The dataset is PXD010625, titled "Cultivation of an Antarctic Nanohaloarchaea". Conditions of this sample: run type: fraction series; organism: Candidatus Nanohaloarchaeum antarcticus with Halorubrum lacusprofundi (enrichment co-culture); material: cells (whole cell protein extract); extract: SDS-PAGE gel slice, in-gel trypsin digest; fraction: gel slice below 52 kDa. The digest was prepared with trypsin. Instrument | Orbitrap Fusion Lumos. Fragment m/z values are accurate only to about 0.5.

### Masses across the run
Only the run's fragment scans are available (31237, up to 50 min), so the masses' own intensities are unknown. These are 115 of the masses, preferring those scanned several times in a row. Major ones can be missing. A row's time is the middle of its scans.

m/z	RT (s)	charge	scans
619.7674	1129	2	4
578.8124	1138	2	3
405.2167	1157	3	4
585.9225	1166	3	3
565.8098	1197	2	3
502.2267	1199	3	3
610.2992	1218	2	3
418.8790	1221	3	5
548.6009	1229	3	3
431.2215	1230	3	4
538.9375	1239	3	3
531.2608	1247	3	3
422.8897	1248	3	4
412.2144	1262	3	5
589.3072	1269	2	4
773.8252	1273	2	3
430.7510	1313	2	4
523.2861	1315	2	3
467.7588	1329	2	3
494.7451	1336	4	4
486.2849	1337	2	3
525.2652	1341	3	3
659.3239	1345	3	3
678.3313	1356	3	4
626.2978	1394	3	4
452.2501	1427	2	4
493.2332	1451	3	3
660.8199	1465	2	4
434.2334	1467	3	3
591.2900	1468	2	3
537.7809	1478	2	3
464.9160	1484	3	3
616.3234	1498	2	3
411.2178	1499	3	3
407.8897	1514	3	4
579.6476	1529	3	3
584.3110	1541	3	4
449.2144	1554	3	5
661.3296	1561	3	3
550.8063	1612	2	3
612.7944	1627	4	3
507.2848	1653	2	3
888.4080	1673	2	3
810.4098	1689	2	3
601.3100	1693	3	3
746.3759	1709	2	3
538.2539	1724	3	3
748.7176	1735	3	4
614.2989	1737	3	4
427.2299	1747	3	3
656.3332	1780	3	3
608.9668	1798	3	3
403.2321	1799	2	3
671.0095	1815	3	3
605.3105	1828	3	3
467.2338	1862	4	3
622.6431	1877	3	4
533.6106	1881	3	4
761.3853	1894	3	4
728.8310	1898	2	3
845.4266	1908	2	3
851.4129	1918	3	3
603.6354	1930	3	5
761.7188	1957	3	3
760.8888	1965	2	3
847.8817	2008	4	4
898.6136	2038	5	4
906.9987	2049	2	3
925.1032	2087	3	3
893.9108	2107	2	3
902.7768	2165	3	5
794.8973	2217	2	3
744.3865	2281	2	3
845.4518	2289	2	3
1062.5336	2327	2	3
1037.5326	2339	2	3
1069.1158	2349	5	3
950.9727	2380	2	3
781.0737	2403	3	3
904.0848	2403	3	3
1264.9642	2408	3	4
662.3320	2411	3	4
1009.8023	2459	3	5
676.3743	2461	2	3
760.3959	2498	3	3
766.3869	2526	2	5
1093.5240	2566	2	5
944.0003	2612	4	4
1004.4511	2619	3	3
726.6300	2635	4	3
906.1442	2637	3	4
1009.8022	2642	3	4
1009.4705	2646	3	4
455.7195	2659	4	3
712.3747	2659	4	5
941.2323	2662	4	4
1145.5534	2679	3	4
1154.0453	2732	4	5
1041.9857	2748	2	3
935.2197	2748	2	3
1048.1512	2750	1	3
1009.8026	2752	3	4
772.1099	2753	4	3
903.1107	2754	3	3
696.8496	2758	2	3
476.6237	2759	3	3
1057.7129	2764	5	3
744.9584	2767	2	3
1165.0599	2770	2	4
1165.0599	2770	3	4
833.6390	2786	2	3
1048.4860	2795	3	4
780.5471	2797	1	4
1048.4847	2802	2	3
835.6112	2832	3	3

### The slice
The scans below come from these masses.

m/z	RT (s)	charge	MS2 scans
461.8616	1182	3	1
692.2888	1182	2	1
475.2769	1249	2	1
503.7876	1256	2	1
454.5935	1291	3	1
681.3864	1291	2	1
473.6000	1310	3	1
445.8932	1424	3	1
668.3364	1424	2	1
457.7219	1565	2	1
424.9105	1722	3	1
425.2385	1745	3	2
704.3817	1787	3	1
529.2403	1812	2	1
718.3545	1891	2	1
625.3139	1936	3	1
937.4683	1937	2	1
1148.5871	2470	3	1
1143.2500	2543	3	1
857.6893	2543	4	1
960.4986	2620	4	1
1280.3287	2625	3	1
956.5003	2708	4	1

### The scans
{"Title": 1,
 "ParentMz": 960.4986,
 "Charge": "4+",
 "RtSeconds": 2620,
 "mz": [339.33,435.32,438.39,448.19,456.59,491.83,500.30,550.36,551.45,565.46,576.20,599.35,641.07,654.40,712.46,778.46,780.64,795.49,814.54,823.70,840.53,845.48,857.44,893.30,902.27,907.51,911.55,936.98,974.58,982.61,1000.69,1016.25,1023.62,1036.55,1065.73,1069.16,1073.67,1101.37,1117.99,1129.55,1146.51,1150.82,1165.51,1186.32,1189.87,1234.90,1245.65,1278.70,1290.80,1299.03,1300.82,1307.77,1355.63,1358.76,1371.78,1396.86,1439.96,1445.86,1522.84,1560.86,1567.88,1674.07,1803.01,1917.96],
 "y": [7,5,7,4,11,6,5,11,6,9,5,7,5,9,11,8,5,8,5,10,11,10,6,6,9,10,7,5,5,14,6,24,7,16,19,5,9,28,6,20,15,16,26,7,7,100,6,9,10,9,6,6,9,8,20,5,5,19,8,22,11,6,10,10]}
Proposed peptide: KQNEVLQAAM(+15.99)LEPAVAVLDEIDSGLDIDRLQDVSK (99%)
Peak labels: 448.19 -> y4 | 456.59 -> b8 2+ | 491.83 -> b9 2+ | 500.30 -> b4 | 565.46 -> b10 2+ | 599.35 -> b5 | 712.46 -> b6 | 823.70 -> y23 3+ | 840.53 -> b7 | 845.48 -> y7 | 902.27 -> y16 2+ | 911.55 -> b8 | 982.61 -> b9 | 1000.69 -> y28 3+ | 1016.25 -> y18 2+ | 1065.73 -> y19 2+ | 1073.67 -> y9 | 1101.37 -> y20 2+ | 1129.55 -> b10 | 1150.82 -> y21 2+ | 1186.32 -> y22 2+ | 1234.90 -> y23 2+ | 1299.03 -> y24 2+ | 1355.63 -> y25 2+ | 1358.76 -> y12 | 1371.78 -> b12 | 1445.86 -> y13 | 1522.84 -> b14-NH3 | 1560.86 -> y14 | 1674.07 -> y15 | 1803.01 -> y16 | 1917.96 -> y17

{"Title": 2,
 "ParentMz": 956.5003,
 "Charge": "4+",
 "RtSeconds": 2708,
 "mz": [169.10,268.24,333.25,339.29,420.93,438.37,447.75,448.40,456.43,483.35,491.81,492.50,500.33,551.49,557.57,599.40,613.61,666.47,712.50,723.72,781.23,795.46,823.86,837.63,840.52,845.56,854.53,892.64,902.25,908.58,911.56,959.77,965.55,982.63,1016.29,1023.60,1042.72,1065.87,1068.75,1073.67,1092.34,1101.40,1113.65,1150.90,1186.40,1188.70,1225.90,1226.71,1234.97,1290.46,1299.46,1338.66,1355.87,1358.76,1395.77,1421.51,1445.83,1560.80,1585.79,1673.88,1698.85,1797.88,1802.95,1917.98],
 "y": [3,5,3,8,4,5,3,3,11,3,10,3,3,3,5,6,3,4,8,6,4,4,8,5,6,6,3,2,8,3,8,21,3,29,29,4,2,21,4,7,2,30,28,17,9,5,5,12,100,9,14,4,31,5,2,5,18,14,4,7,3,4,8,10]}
Relative to scan 1, this peptide measures about 15.99 Da lighter. Shared peaks include that scan's y18 2+, y19 2+, y20 2+, y21 2+, y22 2+, y23 2+, y24 2+ and y25 2+. Moved by the same mass, divided by the ion's charge: that scan's b10 to 1113.65, b10 2+ to 557.57.
Proposed peptide: KQNEVLQAAMLEPAVAVLDEIDSGLDIDRLQDVSK (99%)
Peak labels: 333.25 -> y3 | 420.93 -> b7 2+ | 448.40 -> y4 | 456.43 -> b8 2+ | 491.81 -> b9 2+ | 500.33 -> b4 | 557.57 -> b10 2+ | 599.40 -> b5 | 712.50 -> b6 | 837.63 -> y15 2+ | 840.52 -> b7 | 845.56 -> y7 | 902.25 -> y16 2+ | 911.56 -> b8 | 959.77 -> y17 2+ | 965.55 -> b9-NH3 | 982.63 -> b9 | 1016.29 -> y18 2+ | 1065.87 -> y19 2+ | 1073.67 -> y9 | 1101.40 -> y20 2+ | 1113.65 -> b10 | 1150.90 -> y21 2+ | 1186.40 -> y22 2+ | 1188.70 -> y10 | 1225.90 -> y23-H2O 2+ | 1226.71 -> b11 | 1234.97 -> y23 2+ | 1290.46 -> y24-H2O 2+ | 1299.46 -> y24 2+ | 1338.66 -> b12-NH3 | 1355.87 -> y25 2+ | 1358.76 -> y12 | 1421.51 -> y26 2+ | 1445.83 -> y13 | 1560.80 -> y14 | 1673.88 -> y15 | 1802.95 -> y16 | 1917.98 -> y17

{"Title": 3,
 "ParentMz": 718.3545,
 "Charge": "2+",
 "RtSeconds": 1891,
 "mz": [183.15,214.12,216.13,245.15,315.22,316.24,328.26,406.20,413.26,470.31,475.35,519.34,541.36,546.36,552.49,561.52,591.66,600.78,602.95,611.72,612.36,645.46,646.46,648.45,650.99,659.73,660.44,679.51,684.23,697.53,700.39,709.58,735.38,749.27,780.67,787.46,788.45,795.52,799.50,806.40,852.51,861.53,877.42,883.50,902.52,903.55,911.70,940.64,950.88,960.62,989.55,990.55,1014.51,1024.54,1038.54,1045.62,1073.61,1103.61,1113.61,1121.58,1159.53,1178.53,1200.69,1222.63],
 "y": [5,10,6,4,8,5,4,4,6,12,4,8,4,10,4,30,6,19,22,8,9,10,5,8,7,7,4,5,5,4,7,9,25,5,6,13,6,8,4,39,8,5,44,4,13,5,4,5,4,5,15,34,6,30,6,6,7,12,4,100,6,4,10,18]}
Proposed peptide: VNTPFAASELAC(+57.02)R (99%)
Peak labels: 214.12 -> b2 | 315.22 -> b3 | 406.20 -> y3 | 519.34 -> y4 | 541.36 -> b5-H2O | 561.52 -> y10 2+ | 602.95 -> y11-H2O 2+ | 612.36 -> b6-H2O | 648.45 -> y5 | 709.58 -> parent-H2O 2+ | 735.38 -> y6 | 806.40 -> y7 | 877.42 -> y8 | 1024.54 -> y9 | 1073.61 -> a11 | 1103.61 -> y10-H2O | 1121.58 -> y10 | 1222.63 -> y11

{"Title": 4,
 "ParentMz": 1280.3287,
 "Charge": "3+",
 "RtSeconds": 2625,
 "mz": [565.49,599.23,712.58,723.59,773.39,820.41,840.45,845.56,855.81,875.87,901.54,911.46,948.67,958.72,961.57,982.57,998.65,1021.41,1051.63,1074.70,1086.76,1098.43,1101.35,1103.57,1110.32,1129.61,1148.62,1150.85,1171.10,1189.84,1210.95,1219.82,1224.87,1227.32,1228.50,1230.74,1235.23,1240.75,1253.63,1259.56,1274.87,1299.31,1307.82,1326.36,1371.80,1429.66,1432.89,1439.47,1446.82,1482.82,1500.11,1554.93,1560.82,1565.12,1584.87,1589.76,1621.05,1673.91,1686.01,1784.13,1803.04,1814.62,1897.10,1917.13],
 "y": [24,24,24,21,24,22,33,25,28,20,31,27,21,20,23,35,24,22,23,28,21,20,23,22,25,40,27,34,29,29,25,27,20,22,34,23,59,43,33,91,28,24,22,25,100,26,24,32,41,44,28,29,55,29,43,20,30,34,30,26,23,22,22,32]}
Same neutral mass as scan 1, in a different charge state and at about the same time. Shared peaks include scan 1's b12, y7, y14, y15, y16, y20 2+, y21 2+ and y24 2+.
Proposed peptide: KQNEVLQAAM(+15.99)LEPAVAVLDEIDSGLDIDRLQDVSK (99%)
Peak labels: 565.49 -> b10 2+ | 599.23 -> b5 | 712.58 -> b6 | 723.59 -> y13 2+ | 840.45 -> b7 | 845.56 -> y7 | 855.81 -> b16 2+ | 911.46 -> b8 | 961.57 -> b18 2+ | 982.57 -> b9 | 1074.70 -> b20-H2O 2+ | 1101.35 -> y20 2+ | 1129.61 -> b10 | 1150.85 -> y21 2+ | 1299.31 -> y24 2+ | 1326.36 -> b25 2+ | 1371.80 -> b12 | 1429.66 -> y26 2+ | 1500.11 -> y28 2+ | 1560.82 -> y14 | 1621.05 -> y30 2+ | 1673.91 -> y15 | 1803.04 -> y16

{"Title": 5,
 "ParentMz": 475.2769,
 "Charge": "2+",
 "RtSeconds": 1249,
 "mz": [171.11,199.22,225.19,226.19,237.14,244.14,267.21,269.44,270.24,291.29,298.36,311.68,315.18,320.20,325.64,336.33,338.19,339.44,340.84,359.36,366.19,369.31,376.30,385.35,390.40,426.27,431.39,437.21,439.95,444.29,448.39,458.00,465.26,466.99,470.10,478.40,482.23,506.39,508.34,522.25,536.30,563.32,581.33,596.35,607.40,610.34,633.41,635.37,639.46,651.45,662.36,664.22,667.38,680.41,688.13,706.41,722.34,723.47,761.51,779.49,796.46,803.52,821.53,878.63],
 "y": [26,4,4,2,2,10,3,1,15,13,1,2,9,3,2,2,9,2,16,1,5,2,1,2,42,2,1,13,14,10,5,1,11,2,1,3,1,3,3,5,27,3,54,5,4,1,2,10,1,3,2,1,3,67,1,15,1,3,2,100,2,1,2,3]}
Proposed peptide: AVVVHEAPK (99%)
Peak labels: 171.11 -> b2 | 244.14 -> y2 | 270.24 -> b3 | 291.29 -> y5 2+ | 315.18 -> y3 | 340.84 -> y6 2+ | 390.40 -> y7 2+ | 426.27 -> y4-H2O | 439.95 -> y8 2+ | 444.29 -> y4 | 478.40 -> a5 | 506.39 -> b5 | 563.32 -> y5-H2O | 581.33 -> y5 | 607.40 -> a6 | 635.37 -> b6 | 680.41 -> y6 | 706.41 -> b7 | 779.49 -> y7 | 878.63 -> y8

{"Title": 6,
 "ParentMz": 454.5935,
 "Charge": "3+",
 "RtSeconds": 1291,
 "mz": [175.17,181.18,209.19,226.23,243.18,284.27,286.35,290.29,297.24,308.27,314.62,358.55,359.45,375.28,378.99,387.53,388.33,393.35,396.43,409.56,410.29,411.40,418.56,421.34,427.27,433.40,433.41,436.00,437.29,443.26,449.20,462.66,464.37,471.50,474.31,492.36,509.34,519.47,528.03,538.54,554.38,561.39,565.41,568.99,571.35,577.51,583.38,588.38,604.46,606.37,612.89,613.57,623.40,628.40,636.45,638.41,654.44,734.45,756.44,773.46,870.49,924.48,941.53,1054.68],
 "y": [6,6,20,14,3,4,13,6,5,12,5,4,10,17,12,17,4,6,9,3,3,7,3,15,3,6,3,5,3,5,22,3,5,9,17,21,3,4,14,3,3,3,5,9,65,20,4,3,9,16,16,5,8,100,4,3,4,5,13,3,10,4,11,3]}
Proposed peptide: HAVLANKGPVAER (99%)
Peak labels: 175.17 -> y1 | 181.18 -> a2 | 209.19 -> b2 | 286.35 -> y5 2+ | 290.29 -> b3-H2O | 308.27 -> b3 | 375.28 -> y3 | 378.99 -> y7 2+ | 393.35 -> a4 | 396.43 -> b8 2+ | 421.34 -> b4 | 464.37 -> a5 | 471.50 -> y9 2+ | 474.31 -> y4 | 492.36 -> b5 | 528.03 -> y10 2+ | 554.38 -> y5-NH3 | 571.35 -> y5 | 577.51 -> y11 2+ | 588.38 -> b6-H2O | 606.37 -> b6 | 612.89 -> y12 2+ | 628.40 -> y6 | 734.45 -> b7 | 756.44 -> y7 | 773.46 -> b8-H2O | 870.49 -> y8 | 941.53 -> y9 | 1054.68 -> y10

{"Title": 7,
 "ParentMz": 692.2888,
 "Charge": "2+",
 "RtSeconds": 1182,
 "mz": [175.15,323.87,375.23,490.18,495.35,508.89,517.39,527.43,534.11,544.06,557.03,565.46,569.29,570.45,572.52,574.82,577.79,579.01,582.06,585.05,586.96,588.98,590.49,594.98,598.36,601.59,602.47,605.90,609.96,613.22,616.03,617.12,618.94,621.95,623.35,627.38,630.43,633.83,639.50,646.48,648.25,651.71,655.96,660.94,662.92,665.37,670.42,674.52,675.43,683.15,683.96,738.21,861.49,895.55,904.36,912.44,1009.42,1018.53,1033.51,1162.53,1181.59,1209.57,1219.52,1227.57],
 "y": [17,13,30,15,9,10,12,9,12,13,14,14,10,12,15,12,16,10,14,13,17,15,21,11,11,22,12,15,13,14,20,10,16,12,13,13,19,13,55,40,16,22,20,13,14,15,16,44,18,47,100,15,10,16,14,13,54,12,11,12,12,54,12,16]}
Proposed peptide: FGGSNC(+57.02)DRDAER (95%)
Peak labels: 175.15 -> y1 | 375.23 -> y3 | 490.18 -> y4 | 590.49 -> y10 2+ | 618.94 -> y11 2+ | 623.35 -> b6 | 646.48 -> y5 | 683.15 -> parent-H2O 2+ | 738.21 -> b7 | 904.36 -> y7-NH3 | 1009.42 -> b9 | 1162.53 -> y10-NH3 | 1209.57 -> b11 | 1219.52 -> y11-NH3

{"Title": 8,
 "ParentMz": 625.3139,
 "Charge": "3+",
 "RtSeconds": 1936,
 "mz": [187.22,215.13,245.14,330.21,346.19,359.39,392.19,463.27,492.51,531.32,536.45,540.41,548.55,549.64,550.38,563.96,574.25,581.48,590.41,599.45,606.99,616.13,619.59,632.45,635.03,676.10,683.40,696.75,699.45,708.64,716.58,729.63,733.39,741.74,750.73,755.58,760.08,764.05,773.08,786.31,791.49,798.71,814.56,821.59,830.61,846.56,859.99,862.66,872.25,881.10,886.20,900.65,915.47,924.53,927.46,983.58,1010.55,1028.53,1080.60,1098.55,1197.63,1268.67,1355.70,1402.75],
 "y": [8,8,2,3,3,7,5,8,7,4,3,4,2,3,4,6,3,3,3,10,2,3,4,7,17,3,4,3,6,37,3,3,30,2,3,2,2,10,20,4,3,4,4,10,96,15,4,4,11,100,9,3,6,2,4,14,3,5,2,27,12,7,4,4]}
Proposed peptide: ITEEFGVDHITTGDALR (99%)
Peak labels: 187.22 -> a2 | 215.13 -> b2 | 359.39 -> y3 | 492.51 -> y9 2+ | 531.32 -> y5 | 599.45 -> y11 2+ | 632.45 -> y6 | 733.39 -> y7 | 821.59 -> y15-H2O 2+ | 830.61 -> y15 2+ | 846.56 -> y8 | 872.25 -> y16-H2O 2+ or y16-NH3 2+ | 881.10 -> y16 2+ | 983.58 -> y9 | 1010.55 -> b9-H2O | 1028.53 -> b9 | 1080.60 -> y10-H2O | 1098.55 -> y10 | 1197.63 -> y11

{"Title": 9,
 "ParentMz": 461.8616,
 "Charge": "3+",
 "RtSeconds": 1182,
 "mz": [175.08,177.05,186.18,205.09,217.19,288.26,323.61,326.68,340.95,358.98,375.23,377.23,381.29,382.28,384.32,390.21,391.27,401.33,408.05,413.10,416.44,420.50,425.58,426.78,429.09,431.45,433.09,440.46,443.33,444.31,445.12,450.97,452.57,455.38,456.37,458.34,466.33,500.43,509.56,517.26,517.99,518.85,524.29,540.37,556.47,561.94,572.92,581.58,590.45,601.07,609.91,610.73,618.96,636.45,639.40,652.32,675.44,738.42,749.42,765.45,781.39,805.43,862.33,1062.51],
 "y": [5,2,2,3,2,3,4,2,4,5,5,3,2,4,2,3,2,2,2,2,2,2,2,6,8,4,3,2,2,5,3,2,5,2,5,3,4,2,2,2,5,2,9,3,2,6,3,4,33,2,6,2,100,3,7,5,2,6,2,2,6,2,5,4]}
The same neutral mass as scan 7, at another charge and at about the same time. Shared peaks include scan 7's b7, y1, y3, y10 2+ and y11 2+.
Proposed peptide: FGGSNC(+57.02)DRDAER (98%)
Peak labels: 175.08 -> y1 | 205.09 -> b2 | 375.23 -> y3 | 561.94 -> y9 2+ | 590.45 -> y10 2+ | 618.96 -> y11 2+ | 738.42 -> b7

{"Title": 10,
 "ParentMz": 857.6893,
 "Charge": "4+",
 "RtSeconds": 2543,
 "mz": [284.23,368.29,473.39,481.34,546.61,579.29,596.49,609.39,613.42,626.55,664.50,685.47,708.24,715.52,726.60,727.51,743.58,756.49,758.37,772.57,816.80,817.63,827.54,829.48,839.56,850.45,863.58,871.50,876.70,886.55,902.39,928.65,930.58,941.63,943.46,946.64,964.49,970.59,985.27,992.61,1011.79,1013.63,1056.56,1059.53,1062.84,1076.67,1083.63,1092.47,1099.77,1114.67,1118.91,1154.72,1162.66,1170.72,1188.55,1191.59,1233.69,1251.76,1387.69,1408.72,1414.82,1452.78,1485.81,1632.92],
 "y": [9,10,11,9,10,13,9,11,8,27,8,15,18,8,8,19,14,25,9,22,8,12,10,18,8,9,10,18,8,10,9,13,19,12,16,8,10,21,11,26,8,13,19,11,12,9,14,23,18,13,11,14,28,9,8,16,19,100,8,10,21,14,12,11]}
Proposed peptide: YGGAMVGDVNQVLTYGGIFAYPALVDAPDGKLR (99%)
Peak labels: 473.39 -> y4 | 579.29 -> b6 | 626.55 -> y12 2+ | 685.47 -> y6 | 743.58 -> y14 2+ | 756.49 -> y7 | 850.45 -> b9 | 871.50 -> y8 | 902.39 -> y17 2+ | 930.58 -> y18 2+ | 964.49 -> b10 | 970.59 -> y9 | 1062.84 -> y20 2+ | 1083.63 -> y10 | 1092.47 -> b11 | 1154.72 -> y11 | 1191.59 -> b12 | 1233.69 -> y12-H2O | 1251.76 -> y12 | 1414.82 -> y13 | 1485.81 -> y14 | 1632.92 -> y15

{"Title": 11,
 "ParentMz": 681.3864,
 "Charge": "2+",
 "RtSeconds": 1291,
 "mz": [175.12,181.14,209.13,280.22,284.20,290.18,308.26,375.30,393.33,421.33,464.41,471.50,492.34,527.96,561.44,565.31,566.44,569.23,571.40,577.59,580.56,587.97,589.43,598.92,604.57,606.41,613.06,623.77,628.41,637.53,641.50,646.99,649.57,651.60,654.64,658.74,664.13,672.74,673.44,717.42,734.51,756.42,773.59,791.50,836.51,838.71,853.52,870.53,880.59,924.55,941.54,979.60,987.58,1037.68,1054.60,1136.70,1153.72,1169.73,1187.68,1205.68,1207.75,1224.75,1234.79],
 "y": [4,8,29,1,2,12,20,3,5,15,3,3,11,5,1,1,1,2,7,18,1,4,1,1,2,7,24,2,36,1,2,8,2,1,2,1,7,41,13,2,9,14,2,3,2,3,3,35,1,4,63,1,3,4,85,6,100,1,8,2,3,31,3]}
Same neutral mass as scan 6, in a different charge state and at about the same time. Recurring here: scan 6's y7, y8, y9, y9 2+, y10, y10 2+, y11 2+ and y12 2+.
Proposed peptide: HAVLANKGPVAER (99%)
Peak labels: 175.12 -> y1 | 181.14 -> a2 | 209.13 -> b2 | 290.18 -> b3-H2O | 308.26 -> b3 | 375.30 -> y3 | 393.33 -> a4 | 421.33 -> b4 | 464.41 -> a5 | 471.50 -> y9 2+ | 492.34 -> b5 | 527.96 -> y10 2+ | 571.40 -> y5 | 577.59 -> y11 2+ | 606.41 -> b6 | 613.06 -> y12 2+ | 628.41 -> y6 | 672.74 -> parent-H2O 2+ | 734.51 -> b7 | 756.42 -> y7 | 791.50 -> b8 | 853.52 -> y8-NH3 | 870.53 -> y8 | 924.55 -> y9-NH3 | 941.54 -> y9 | 987.58 -> b10 | 1037.68 -> y10-NH3 | 1054.60 -> y10 | 1136.70 -> y11-NH3 | 1153.72 -> y11 | 1169.73 -> b12-H2O | 1187.68 -> b12 | 1207.75 -> y12-NH3 | 1224.75 -> y12

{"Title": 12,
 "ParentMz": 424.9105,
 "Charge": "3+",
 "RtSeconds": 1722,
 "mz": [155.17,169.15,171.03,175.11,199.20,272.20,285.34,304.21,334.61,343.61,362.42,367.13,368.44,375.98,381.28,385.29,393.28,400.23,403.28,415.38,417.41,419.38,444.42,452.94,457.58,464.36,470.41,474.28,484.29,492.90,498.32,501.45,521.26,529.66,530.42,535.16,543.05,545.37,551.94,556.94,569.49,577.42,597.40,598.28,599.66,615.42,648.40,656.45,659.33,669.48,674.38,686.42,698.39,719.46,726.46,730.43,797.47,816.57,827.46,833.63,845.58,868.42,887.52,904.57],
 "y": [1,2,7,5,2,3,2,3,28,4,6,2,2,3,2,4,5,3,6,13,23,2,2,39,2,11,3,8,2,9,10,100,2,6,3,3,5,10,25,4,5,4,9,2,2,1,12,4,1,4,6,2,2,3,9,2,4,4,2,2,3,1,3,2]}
Proposed peptide: GLTPAFANGIRR (99%)
Peak labels: 171.03 -> b2 | 175.11 -> y1 | 272.20 -> b3 | 334.61 -> y9 3+ or y6-H2O 2+ | 415.38 -> b9 2+ | 417.41 -> y7 2+ | 452.94 -> y8 2+ | 484.29 -> y4-NH3 | 501.45 -> y4 or y9 2+ | 551.94 -> y10 2+ | 597.40 -> y5-H2O | 598.28 -> y5-H2O M+1 | 686.42 -> y6 | 904.57 -> y8

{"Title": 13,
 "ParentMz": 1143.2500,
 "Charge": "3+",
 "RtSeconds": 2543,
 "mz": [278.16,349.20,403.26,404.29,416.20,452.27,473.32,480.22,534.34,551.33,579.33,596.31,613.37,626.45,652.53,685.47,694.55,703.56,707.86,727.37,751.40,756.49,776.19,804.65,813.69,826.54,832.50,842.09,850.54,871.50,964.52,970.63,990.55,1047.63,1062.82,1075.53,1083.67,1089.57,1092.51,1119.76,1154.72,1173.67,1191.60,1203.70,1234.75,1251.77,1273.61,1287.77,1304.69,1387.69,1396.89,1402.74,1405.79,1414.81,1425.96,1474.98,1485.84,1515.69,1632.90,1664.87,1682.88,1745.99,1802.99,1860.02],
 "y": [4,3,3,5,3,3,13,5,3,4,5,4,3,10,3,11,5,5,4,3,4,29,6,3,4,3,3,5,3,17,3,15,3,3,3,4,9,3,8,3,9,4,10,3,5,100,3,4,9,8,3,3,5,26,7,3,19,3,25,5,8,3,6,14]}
Same neutral mass as scan 10, at another charge and at about the same time. The peaks in common include that scan's y10, y11, y12, y12 2+, y13, y14, y15 and y20 2+.
Proposed peptide: YGGAMVGDVNQVLTYGGIFAYPALVDAPDGKLR (99%)
Peak labels: 278.16 -> b3 | 349.20 -> b4 | 452.27 -> a5 | 473.32 -> y4 | 480.22 -> b5 | 551.33 -> a6 | 579.33 -> b6 | 626.45 -> y12 2+ | 685.47 -> y6 | 707.86 -> y13 2+ | 751.40 -> b8 | 756.49 -> y7 | 832.50 -> b9-H2O | 842.09 -> b17 2+ | 850.54 -> b9 | 871.50 -> y8 | 964.52 -> b10 | 970.63 -> y9 | 1062.82 -> y20 2+ | 1075.53 -> b11-NH3 | 1083.67 -> y10 | 1092.51 -> b11 | 1154.72 -> y11 | 1191.60 -> b12 | 1234.75 -> y12-NH3 | 1251.77 -> y12 | 1304.69 -> b13 | 1405.79 -> b14 | 1414.81 -> y13 | 1474.98 -> y28 2+ | 1485.84 -> y14 | 1632.90 -> y15 | 1664.87 -> b17-H2O | 1682.88 -> b17 | 1745.99 -> y16 | 1802.99 -> y17 | 1860.02 -> y18

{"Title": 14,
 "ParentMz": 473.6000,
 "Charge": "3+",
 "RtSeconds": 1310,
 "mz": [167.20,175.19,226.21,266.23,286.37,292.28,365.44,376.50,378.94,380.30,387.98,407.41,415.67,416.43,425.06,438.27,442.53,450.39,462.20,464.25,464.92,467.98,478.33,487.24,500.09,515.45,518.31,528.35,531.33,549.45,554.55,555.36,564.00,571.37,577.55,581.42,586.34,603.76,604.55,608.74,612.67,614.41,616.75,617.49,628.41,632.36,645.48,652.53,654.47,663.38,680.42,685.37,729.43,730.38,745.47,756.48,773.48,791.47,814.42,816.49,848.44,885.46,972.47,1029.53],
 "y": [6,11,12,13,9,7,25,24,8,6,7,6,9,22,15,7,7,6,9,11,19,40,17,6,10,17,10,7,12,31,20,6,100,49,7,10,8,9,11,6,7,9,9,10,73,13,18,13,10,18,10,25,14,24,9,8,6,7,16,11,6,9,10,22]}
Compared with scan 6, this peptide measures about 57.02 Da heavier. Shared peaks include scan 6's y1, y5, y5 2+, y6, y7, y7 2+ and y11 2+. Shifted by that mass: scan 6's b2 to 266.23, b4 to 478.33, b5 to 549.45, b6 to 663.38, b7 to 791.47.
Proposed peptide: H(+57.02)AVLANKGPVAER (55%); (+57.02)-HAVLANKGPVAER (30%)
The doubt is over which residue is modified.
Peak labels for the first candidate: 167.20 -> a1 | 175.19 -> y1 | 266.23 -> b2 | 286.37 -> y5 2+ | 378.94 -> y7 2+ | 425.06 -> b8 2+ | 450.39 -> a4 | 467.98 -> parent-H2O 3+ | 478.33 -> b4 | 531.33 -> b5-H2O | 549.45 -> b5 | 571.37 -> y5 | 577.55 -> y11 2+ | 628.41 -> y6 | 663.38 -> b6 | 756.48 -> y7 | 773.48 -> b7-H2O | 791.47 -> b7 | 848.44 -> b8

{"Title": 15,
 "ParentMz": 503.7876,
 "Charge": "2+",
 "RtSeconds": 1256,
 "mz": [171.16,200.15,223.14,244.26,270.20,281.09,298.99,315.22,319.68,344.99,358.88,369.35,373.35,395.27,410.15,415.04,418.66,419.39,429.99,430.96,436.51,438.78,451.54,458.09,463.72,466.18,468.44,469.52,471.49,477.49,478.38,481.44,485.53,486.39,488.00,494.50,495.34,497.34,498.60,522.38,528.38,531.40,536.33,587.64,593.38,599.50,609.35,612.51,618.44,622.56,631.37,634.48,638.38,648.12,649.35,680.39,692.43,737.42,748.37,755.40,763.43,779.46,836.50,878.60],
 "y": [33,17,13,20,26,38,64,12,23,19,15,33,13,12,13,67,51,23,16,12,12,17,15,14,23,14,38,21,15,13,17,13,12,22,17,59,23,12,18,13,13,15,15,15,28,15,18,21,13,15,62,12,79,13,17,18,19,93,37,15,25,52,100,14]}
Compared with scan 5, this peptide measures about 57.02 Da heavier. The peaks in common include scan 5's b2, b3, y2 and y3. Shifted by that mass, divided by the ion's charge: that scan's b6 to 692.43, b7 to 763.43, y5 to 638.38, y5 2+ to 319.68, y6 to 737.42.
Proposed peptide: AVVVH(+57.02)EAPK (50%); AVVVHE(+57.02)APK (20%)
The doubt is over which residue is modified.
Peak labels for the first candidate: 171.16 -> b2 | 244.26 -> y2 | 270.20 -> b3 | 315.22 -> y3 | 319.68 -> y5 2+ | 369.35 -> b4 or y6 2+ | 418.66 -> y7 2+ | 468.44 -> y8 2+ | 494.50 -> parent-H2O 2+ | 638.38 -> y5 | 692.43 -> b6 | 737.42 -> y6 | 763.43 -> b7 | 836.50 -> y7

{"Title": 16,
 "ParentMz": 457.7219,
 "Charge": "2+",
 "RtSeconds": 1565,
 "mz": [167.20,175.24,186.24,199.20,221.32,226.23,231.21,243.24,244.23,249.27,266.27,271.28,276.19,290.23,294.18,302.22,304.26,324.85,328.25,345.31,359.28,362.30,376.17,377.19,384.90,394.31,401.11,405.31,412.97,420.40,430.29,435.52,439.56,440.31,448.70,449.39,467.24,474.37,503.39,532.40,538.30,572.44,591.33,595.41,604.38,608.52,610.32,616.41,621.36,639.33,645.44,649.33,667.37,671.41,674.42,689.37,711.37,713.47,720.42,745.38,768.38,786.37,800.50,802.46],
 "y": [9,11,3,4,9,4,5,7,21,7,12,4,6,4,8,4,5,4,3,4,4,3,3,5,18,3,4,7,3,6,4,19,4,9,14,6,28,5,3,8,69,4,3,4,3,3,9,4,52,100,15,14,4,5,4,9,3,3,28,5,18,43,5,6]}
Proposed peptide: GAFTAYER (99%)
Peak labels: 175.24 -> y1 | 276.19 -> b3 | 304.26 -> y2 | 359.28 -> b4-H2O | 377.19 -> b4 | 384.90 -> y6-H2O 2+ | 430.29 -> b5-H2O | 448.70 -> parent-H2O 2+ | 467.24 -> y3 | 538.30 -> y4 | 621.36 -> y5-H2O | 639.33 -> y5 | 768.38 -> y6-H2O | 786.37 -> y6

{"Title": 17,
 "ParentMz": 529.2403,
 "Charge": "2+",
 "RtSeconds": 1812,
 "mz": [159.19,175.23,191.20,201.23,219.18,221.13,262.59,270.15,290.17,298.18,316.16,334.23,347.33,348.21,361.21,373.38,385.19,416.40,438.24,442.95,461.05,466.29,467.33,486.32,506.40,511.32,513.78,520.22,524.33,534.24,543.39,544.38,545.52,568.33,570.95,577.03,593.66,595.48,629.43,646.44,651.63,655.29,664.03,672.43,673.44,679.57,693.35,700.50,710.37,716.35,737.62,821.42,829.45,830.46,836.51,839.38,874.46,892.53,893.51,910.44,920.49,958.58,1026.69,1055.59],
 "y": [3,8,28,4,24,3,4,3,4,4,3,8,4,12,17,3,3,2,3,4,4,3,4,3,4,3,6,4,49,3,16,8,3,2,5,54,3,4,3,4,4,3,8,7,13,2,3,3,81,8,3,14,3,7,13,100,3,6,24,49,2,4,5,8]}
Proposed peptide: FAEWYADR (99%)
Peak labels: 159.19 -> Imm-W | 175.23 -> y1 | 191.20 -> a2 | 201.23 -> b2-H2O | 219.18 -> b2 | 290.17 -> y2 | 348.21 -> b3 | 361.21 -> y3 | 524.33 -> y4 | 534.24 -> b4 | 693.35 -> y5-NH3 | 710.37 -> y5 | 821.42 -> y6-H2O | 839.38 -> y6 | 892.53 -> y7-H2O | 893.51 -> y7-NH3 | 910.44 -> y7

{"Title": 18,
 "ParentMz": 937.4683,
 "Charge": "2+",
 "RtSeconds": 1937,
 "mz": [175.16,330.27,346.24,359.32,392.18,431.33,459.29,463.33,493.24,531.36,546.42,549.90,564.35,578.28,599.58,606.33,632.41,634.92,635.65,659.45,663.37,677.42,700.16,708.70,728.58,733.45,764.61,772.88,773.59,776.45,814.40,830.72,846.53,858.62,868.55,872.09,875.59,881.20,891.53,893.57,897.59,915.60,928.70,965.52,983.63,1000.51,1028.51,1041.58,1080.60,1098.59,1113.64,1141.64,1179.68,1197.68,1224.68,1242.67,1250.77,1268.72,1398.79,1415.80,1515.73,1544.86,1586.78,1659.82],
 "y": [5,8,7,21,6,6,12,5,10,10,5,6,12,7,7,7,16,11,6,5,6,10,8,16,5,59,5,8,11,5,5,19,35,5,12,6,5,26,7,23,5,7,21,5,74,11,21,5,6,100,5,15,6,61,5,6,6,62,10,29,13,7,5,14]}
Same neutral mass as scan 8, at another charge and at about the same time. Recurring here: scan 8's y7, y8, y9, y10, y11, y11 2+, y15 2+ and y16 2+.
Proposed peptide: ITEEFGVDHITTGDALR (99%)
Peak labels: 175.16 -> y1 | 359.32 -> y3 | 531.36 -> y5 | 549.90 -> y10 2+ | 599.58 -> y11 2+ | 632.41 -> y6 | 659.45 -> b6-H2O | 677.42 -> b6 | 733.45 -> y7 | 776.45 -> b7 | 830.72 -> y15 2+ | 846.53 -> y8 | 872.09 -> y16-H2O 2+ | 881.20 -> y16 2+ | 891.53 -> b8 | 928.70 -> parent-H2O 2+ | 965.52 -> y9-H2O | 983.63 -> y9 | 1000.51 -> a9 | 1028.51 -> b9 | 1080.60 -> y10-H2O | 1098.59 -> y10 | 1113.64 -> a10 | 1141.64 -> b10 | 1179.68 -> y11-H2O | 1197.68 -> y11 | 1224.68 -> b11-H2O | 1242.67 -> b11 | 1515.73 -> b14 | 1586.78 -> b15 | 1659.82 -> y15

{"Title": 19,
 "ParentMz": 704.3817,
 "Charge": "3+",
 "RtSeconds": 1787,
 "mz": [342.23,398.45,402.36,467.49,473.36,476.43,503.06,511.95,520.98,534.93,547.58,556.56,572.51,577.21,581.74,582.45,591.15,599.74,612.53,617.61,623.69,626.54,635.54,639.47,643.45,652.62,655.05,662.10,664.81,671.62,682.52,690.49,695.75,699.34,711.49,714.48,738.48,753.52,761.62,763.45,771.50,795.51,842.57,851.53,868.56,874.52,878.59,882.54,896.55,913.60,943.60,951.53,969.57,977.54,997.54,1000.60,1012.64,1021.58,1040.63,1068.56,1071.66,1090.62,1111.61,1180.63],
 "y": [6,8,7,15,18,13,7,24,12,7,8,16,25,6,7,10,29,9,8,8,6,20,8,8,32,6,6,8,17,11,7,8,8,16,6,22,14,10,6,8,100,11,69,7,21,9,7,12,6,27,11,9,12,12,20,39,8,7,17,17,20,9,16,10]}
Proposed peptide: GVRPASGLGSSAASAAGAAVALNR (99%)
Peak labels: 398.45 -> b9 2+ | 402.36 -> y3 | 473.36 -> y4 | 511.95 -> b12-H2O 2+ | 520.98 -> b12 2+ | 547.58 -> b13-H2O 2+ | 556.56 -> b13 2+ | 599.74 -> b14 2+ | 635.54 -> b15 2+ | 643.45 -> y6 | 662.10 -> b16-H2O 2+ | 690.49 -> b17-H2O 2+ | 699.34 -> b17 2+ | 714.48 -> y7 | 738.48 -> b8 | 753.52 -> y8-H2O | 761.62 -> b19-H2O 2+ | 771.50 -> y8 | 795.51 -> b9 | 842.57 -> y9 | 851.53 -> y20 2+ | 882.54 -> b10 | 896.55 -> y10-NH3 | 913.60 -> y10 | 951.53 -> b11-H2O | 969.57 -> b11 | 1000.60 -> y11 | 1040.63 -> b12 | 1071.66 -> y12 | 1111.61 -> b13 | 1180.63 -> b14-H2O

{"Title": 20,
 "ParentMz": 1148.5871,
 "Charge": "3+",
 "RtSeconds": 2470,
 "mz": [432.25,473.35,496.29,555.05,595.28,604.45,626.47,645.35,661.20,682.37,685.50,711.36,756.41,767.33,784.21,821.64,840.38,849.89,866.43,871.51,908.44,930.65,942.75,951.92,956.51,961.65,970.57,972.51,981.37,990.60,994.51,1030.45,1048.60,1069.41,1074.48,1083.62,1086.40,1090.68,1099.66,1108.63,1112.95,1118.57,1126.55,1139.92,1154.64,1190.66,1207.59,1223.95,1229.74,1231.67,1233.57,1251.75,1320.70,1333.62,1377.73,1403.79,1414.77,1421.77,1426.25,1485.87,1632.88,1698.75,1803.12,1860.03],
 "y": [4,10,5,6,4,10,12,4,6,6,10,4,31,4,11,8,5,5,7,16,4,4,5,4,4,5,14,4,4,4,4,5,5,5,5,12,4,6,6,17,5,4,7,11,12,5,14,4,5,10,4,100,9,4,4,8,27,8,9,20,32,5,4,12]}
Against scan 13, the neutral mass is about 16.01 Da heavier. Recurring here: that scan's y11, y12, y12 2+, y13, y14, y15, y17 and y18. Shifted by that mass: scan 13's b5 to 496.29, b6 to 595.28, b8 to 767.33, b9 to 866.43, b11 to 1108.63.
Proposed peptide: YGGAM(+15.99)VGDVNQVLTYGGIFAYPALVDAPDGKLR (99%)
Peak labels: 473.35 -> y4 | 496.29 -> b5 | 595.28 -> b6 | 604.45 -> b12 2+ | 626.47 -> y12 2+ | 685.50 -> y6 | 756.41 -> y7 | 767.33 -> b8 | 821.64 -> b16 2+ | 849.89 -> b17 2+ | 866.43 -> b9 | 871.51 -> y8 | 930.65 -> y18 2+ | 970.57 -> y9 | 1083.62 -> y10 | 1108.63 -> b11 | 1154.64 -> y11 | 1207.59 -> b12 | 1251.75 -> y12 | 1320.70 -> b13 | 1403.79 -> b14-H2O | 1414.77 -> y13 | 1421.77 -> b14 | 1485.87 -> y14 | 1632.88 -> y15 | 1698.75 -> b17 | 1803.12 -> y17 | 1860.03 -> y18

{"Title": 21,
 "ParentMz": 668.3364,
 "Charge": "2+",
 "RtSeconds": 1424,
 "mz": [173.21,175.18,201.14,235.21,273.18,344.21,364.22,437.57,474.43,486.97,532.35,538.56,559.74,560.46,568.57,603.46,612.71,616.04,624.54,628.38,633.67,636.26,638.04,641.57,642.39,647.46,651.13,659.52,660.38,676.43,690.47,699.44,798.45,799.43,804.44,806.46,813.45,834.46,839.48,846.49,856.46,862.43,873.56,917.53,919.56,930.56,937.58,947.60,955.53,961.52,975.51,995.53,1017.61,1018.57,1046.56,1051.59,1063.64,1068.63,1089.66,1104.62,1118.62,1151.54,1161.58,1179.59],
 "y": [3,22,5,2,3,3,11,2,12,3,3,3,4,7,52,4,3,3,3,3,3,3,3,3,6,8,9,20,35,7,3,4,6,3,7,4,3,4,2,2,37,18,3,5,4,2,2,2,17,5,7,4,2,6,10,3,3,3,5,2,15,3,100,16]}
Proposed peptide: AEYVGRGELADR (99%)
Peak labels: 173.21 -> a2 | 175.18 -> y1 | 201.14 -> b2 | 273.18 -> y2-NH3 | 344.21 -> y3-NH3 | 364.22 -> b3 | 474.43 -> y4 | 568.57 -> y10 2+ | 603.46 -> y5 | 642.39 -> y6-H2O | 659.52 -> parent-H2O 2+ | 660.38 -> y6 | 676.43 -> b6 | 798.45 -> y7-H2O | 834.46 -> a8 | 856.46 -> y8-NH3 | 862.43 -> b8 | 873.56 -> y8 | 955.53 -> y9-NH3 | 975.51 -> b9 | 1018.57 -> a10 | 1046.56 -> b10 | 1118.62 -> y10-NH3 | 1161.58 -> b11

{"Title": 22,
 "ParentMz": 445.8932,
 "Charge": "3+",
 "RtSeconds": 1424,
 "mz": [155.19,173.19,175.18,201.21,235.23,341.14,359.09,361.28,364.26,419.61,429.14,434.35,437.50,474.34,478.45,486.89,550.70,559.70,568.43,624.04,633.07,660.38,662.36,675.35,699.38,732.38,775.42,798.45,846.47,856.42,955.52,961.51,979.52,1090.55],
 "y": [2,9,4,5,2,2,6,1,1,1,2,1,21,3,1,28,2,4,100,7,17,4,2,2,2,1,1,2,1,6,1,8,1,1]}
The same neutral mass as scan 21, at another charge and at about the same time. Shared peaks include scan 21's b2, y1, y4, y6 and y10 2+.
Proposed peptide: AEYVGRGELADR (99%)
Peak labels: 173.19 -> a2 | 175.18 -> y1 | 201.21 -> b2 | 437.50 -> y8 2+ | 474.34 -> y4 | 486.89 -> y9 2+ | 568.43 -> y10 2+ | 624.04 -> y11-H2O 2+ | 633.07 -> y11 2+ | 660.38 -> y6 | 798.45 -> y7-H2O | 856.42 -> y8-NH3

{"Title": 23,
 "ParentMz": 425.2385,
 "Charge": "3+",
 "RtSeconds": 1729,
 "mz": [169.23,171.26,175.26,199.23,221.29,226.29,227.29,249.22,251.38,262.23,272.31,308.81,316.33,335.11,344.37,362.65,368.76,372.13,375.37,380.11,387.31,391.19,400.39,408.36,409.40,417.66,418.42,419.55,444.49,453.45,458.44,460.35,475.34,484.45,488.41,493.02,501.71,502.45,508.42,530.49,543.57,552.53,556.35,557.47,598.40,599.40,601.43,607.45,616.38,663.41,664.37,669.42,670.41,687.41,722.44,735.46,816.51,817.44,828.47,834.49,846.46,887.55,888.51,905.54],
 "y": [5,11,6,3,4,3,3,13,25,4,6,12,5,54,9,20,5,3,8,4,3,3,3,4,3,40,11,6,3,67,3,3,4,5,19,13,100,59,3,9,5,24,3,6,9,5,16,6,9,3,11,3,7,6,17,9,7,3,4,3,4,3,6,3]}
Relative to scan 12, the neutral mass is about 0.98 Da heavier. The peaks in common include scan 12's b2, b3, y1 and y7 2+.
Proposed peptide: GLTPAFAN(+0.98)GIRR (55%)
Peak labels: 171.26 -> b2 | 175.26 -> y1 | 251.38 -> y4 2+ | 272.31 -> b3 | 308.81 -> y5 2+ | 335.11 -> y9 3+ | 344.37 -> y6 2+ | 417.66 -> y7 2+ | 444.49 -> y3 | 453.45 -> y8 2+ | 484.45 -> y4-NH3 | 501.71 -> y9 2+ or y4 | 552.53 -> y10 2+ | 598.40 -> y5-H2O | 616.38 -> y5 | 687.41 -> y6 | 834.49 -> y7 | 905.54 -> y8

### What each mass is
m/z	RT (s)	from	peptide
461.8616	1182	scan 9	FGGSNC(+57.02)DRDAER
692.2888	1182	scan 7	FGGSNC(+57.02)DRDAER
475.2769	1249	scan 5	AVVVHEAPK
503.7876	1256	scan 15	AVVVH(+57.02)EAPK (uncertain)
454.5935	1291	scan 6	HAVLANKGPVAER
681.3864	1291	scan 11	HAVLANKGPVAER
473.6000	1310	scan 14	H(+57.02)AVLANKGPVAER (site uncertain)
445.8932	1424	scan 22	AEYVGRGELADR
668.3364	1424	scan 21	AEYVGRGELADR
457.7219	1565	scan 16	GAFTAYER
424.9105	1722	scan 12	GLTPAFANGIRR
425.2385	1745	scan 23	GLTPAFAN(+0.98)GIRR (uncertain)
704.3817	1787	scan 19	GVRPASGLGSSAASAAGAAVALNR
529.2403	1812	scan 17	FAEWYADR
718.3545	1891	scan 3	VNTPFAASELAC(+57.02)R
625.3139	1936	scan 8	ITEEFGVDHITTGDALR
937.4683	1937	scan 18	ITEEFGVDHITTGDALR
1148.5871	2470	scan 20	YGGAM(+15.99)VGDVNQVLTYGGIFAYPALVDAPDGKLR
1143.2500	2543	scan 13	YGGAMVGDVNQVLTYGGIFAYPALVDAPDGKLR
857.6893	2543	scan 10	YGGAMVGDVNQVLTYGGIFAYPALVDAPDGKLR
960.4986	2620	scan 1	KQNEVLQAAM(+15.99)LEPAVAVLDEIDSGLDIDRLQDVSK
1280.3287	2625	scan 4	KQNEVLQAAM(+15.99)LEPAVAVLDEIDSGLDIDRLQDVSK
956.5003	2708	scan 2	KQNEVLQAAMLEPAVAVLDEIDSGLDIDRLQDVSK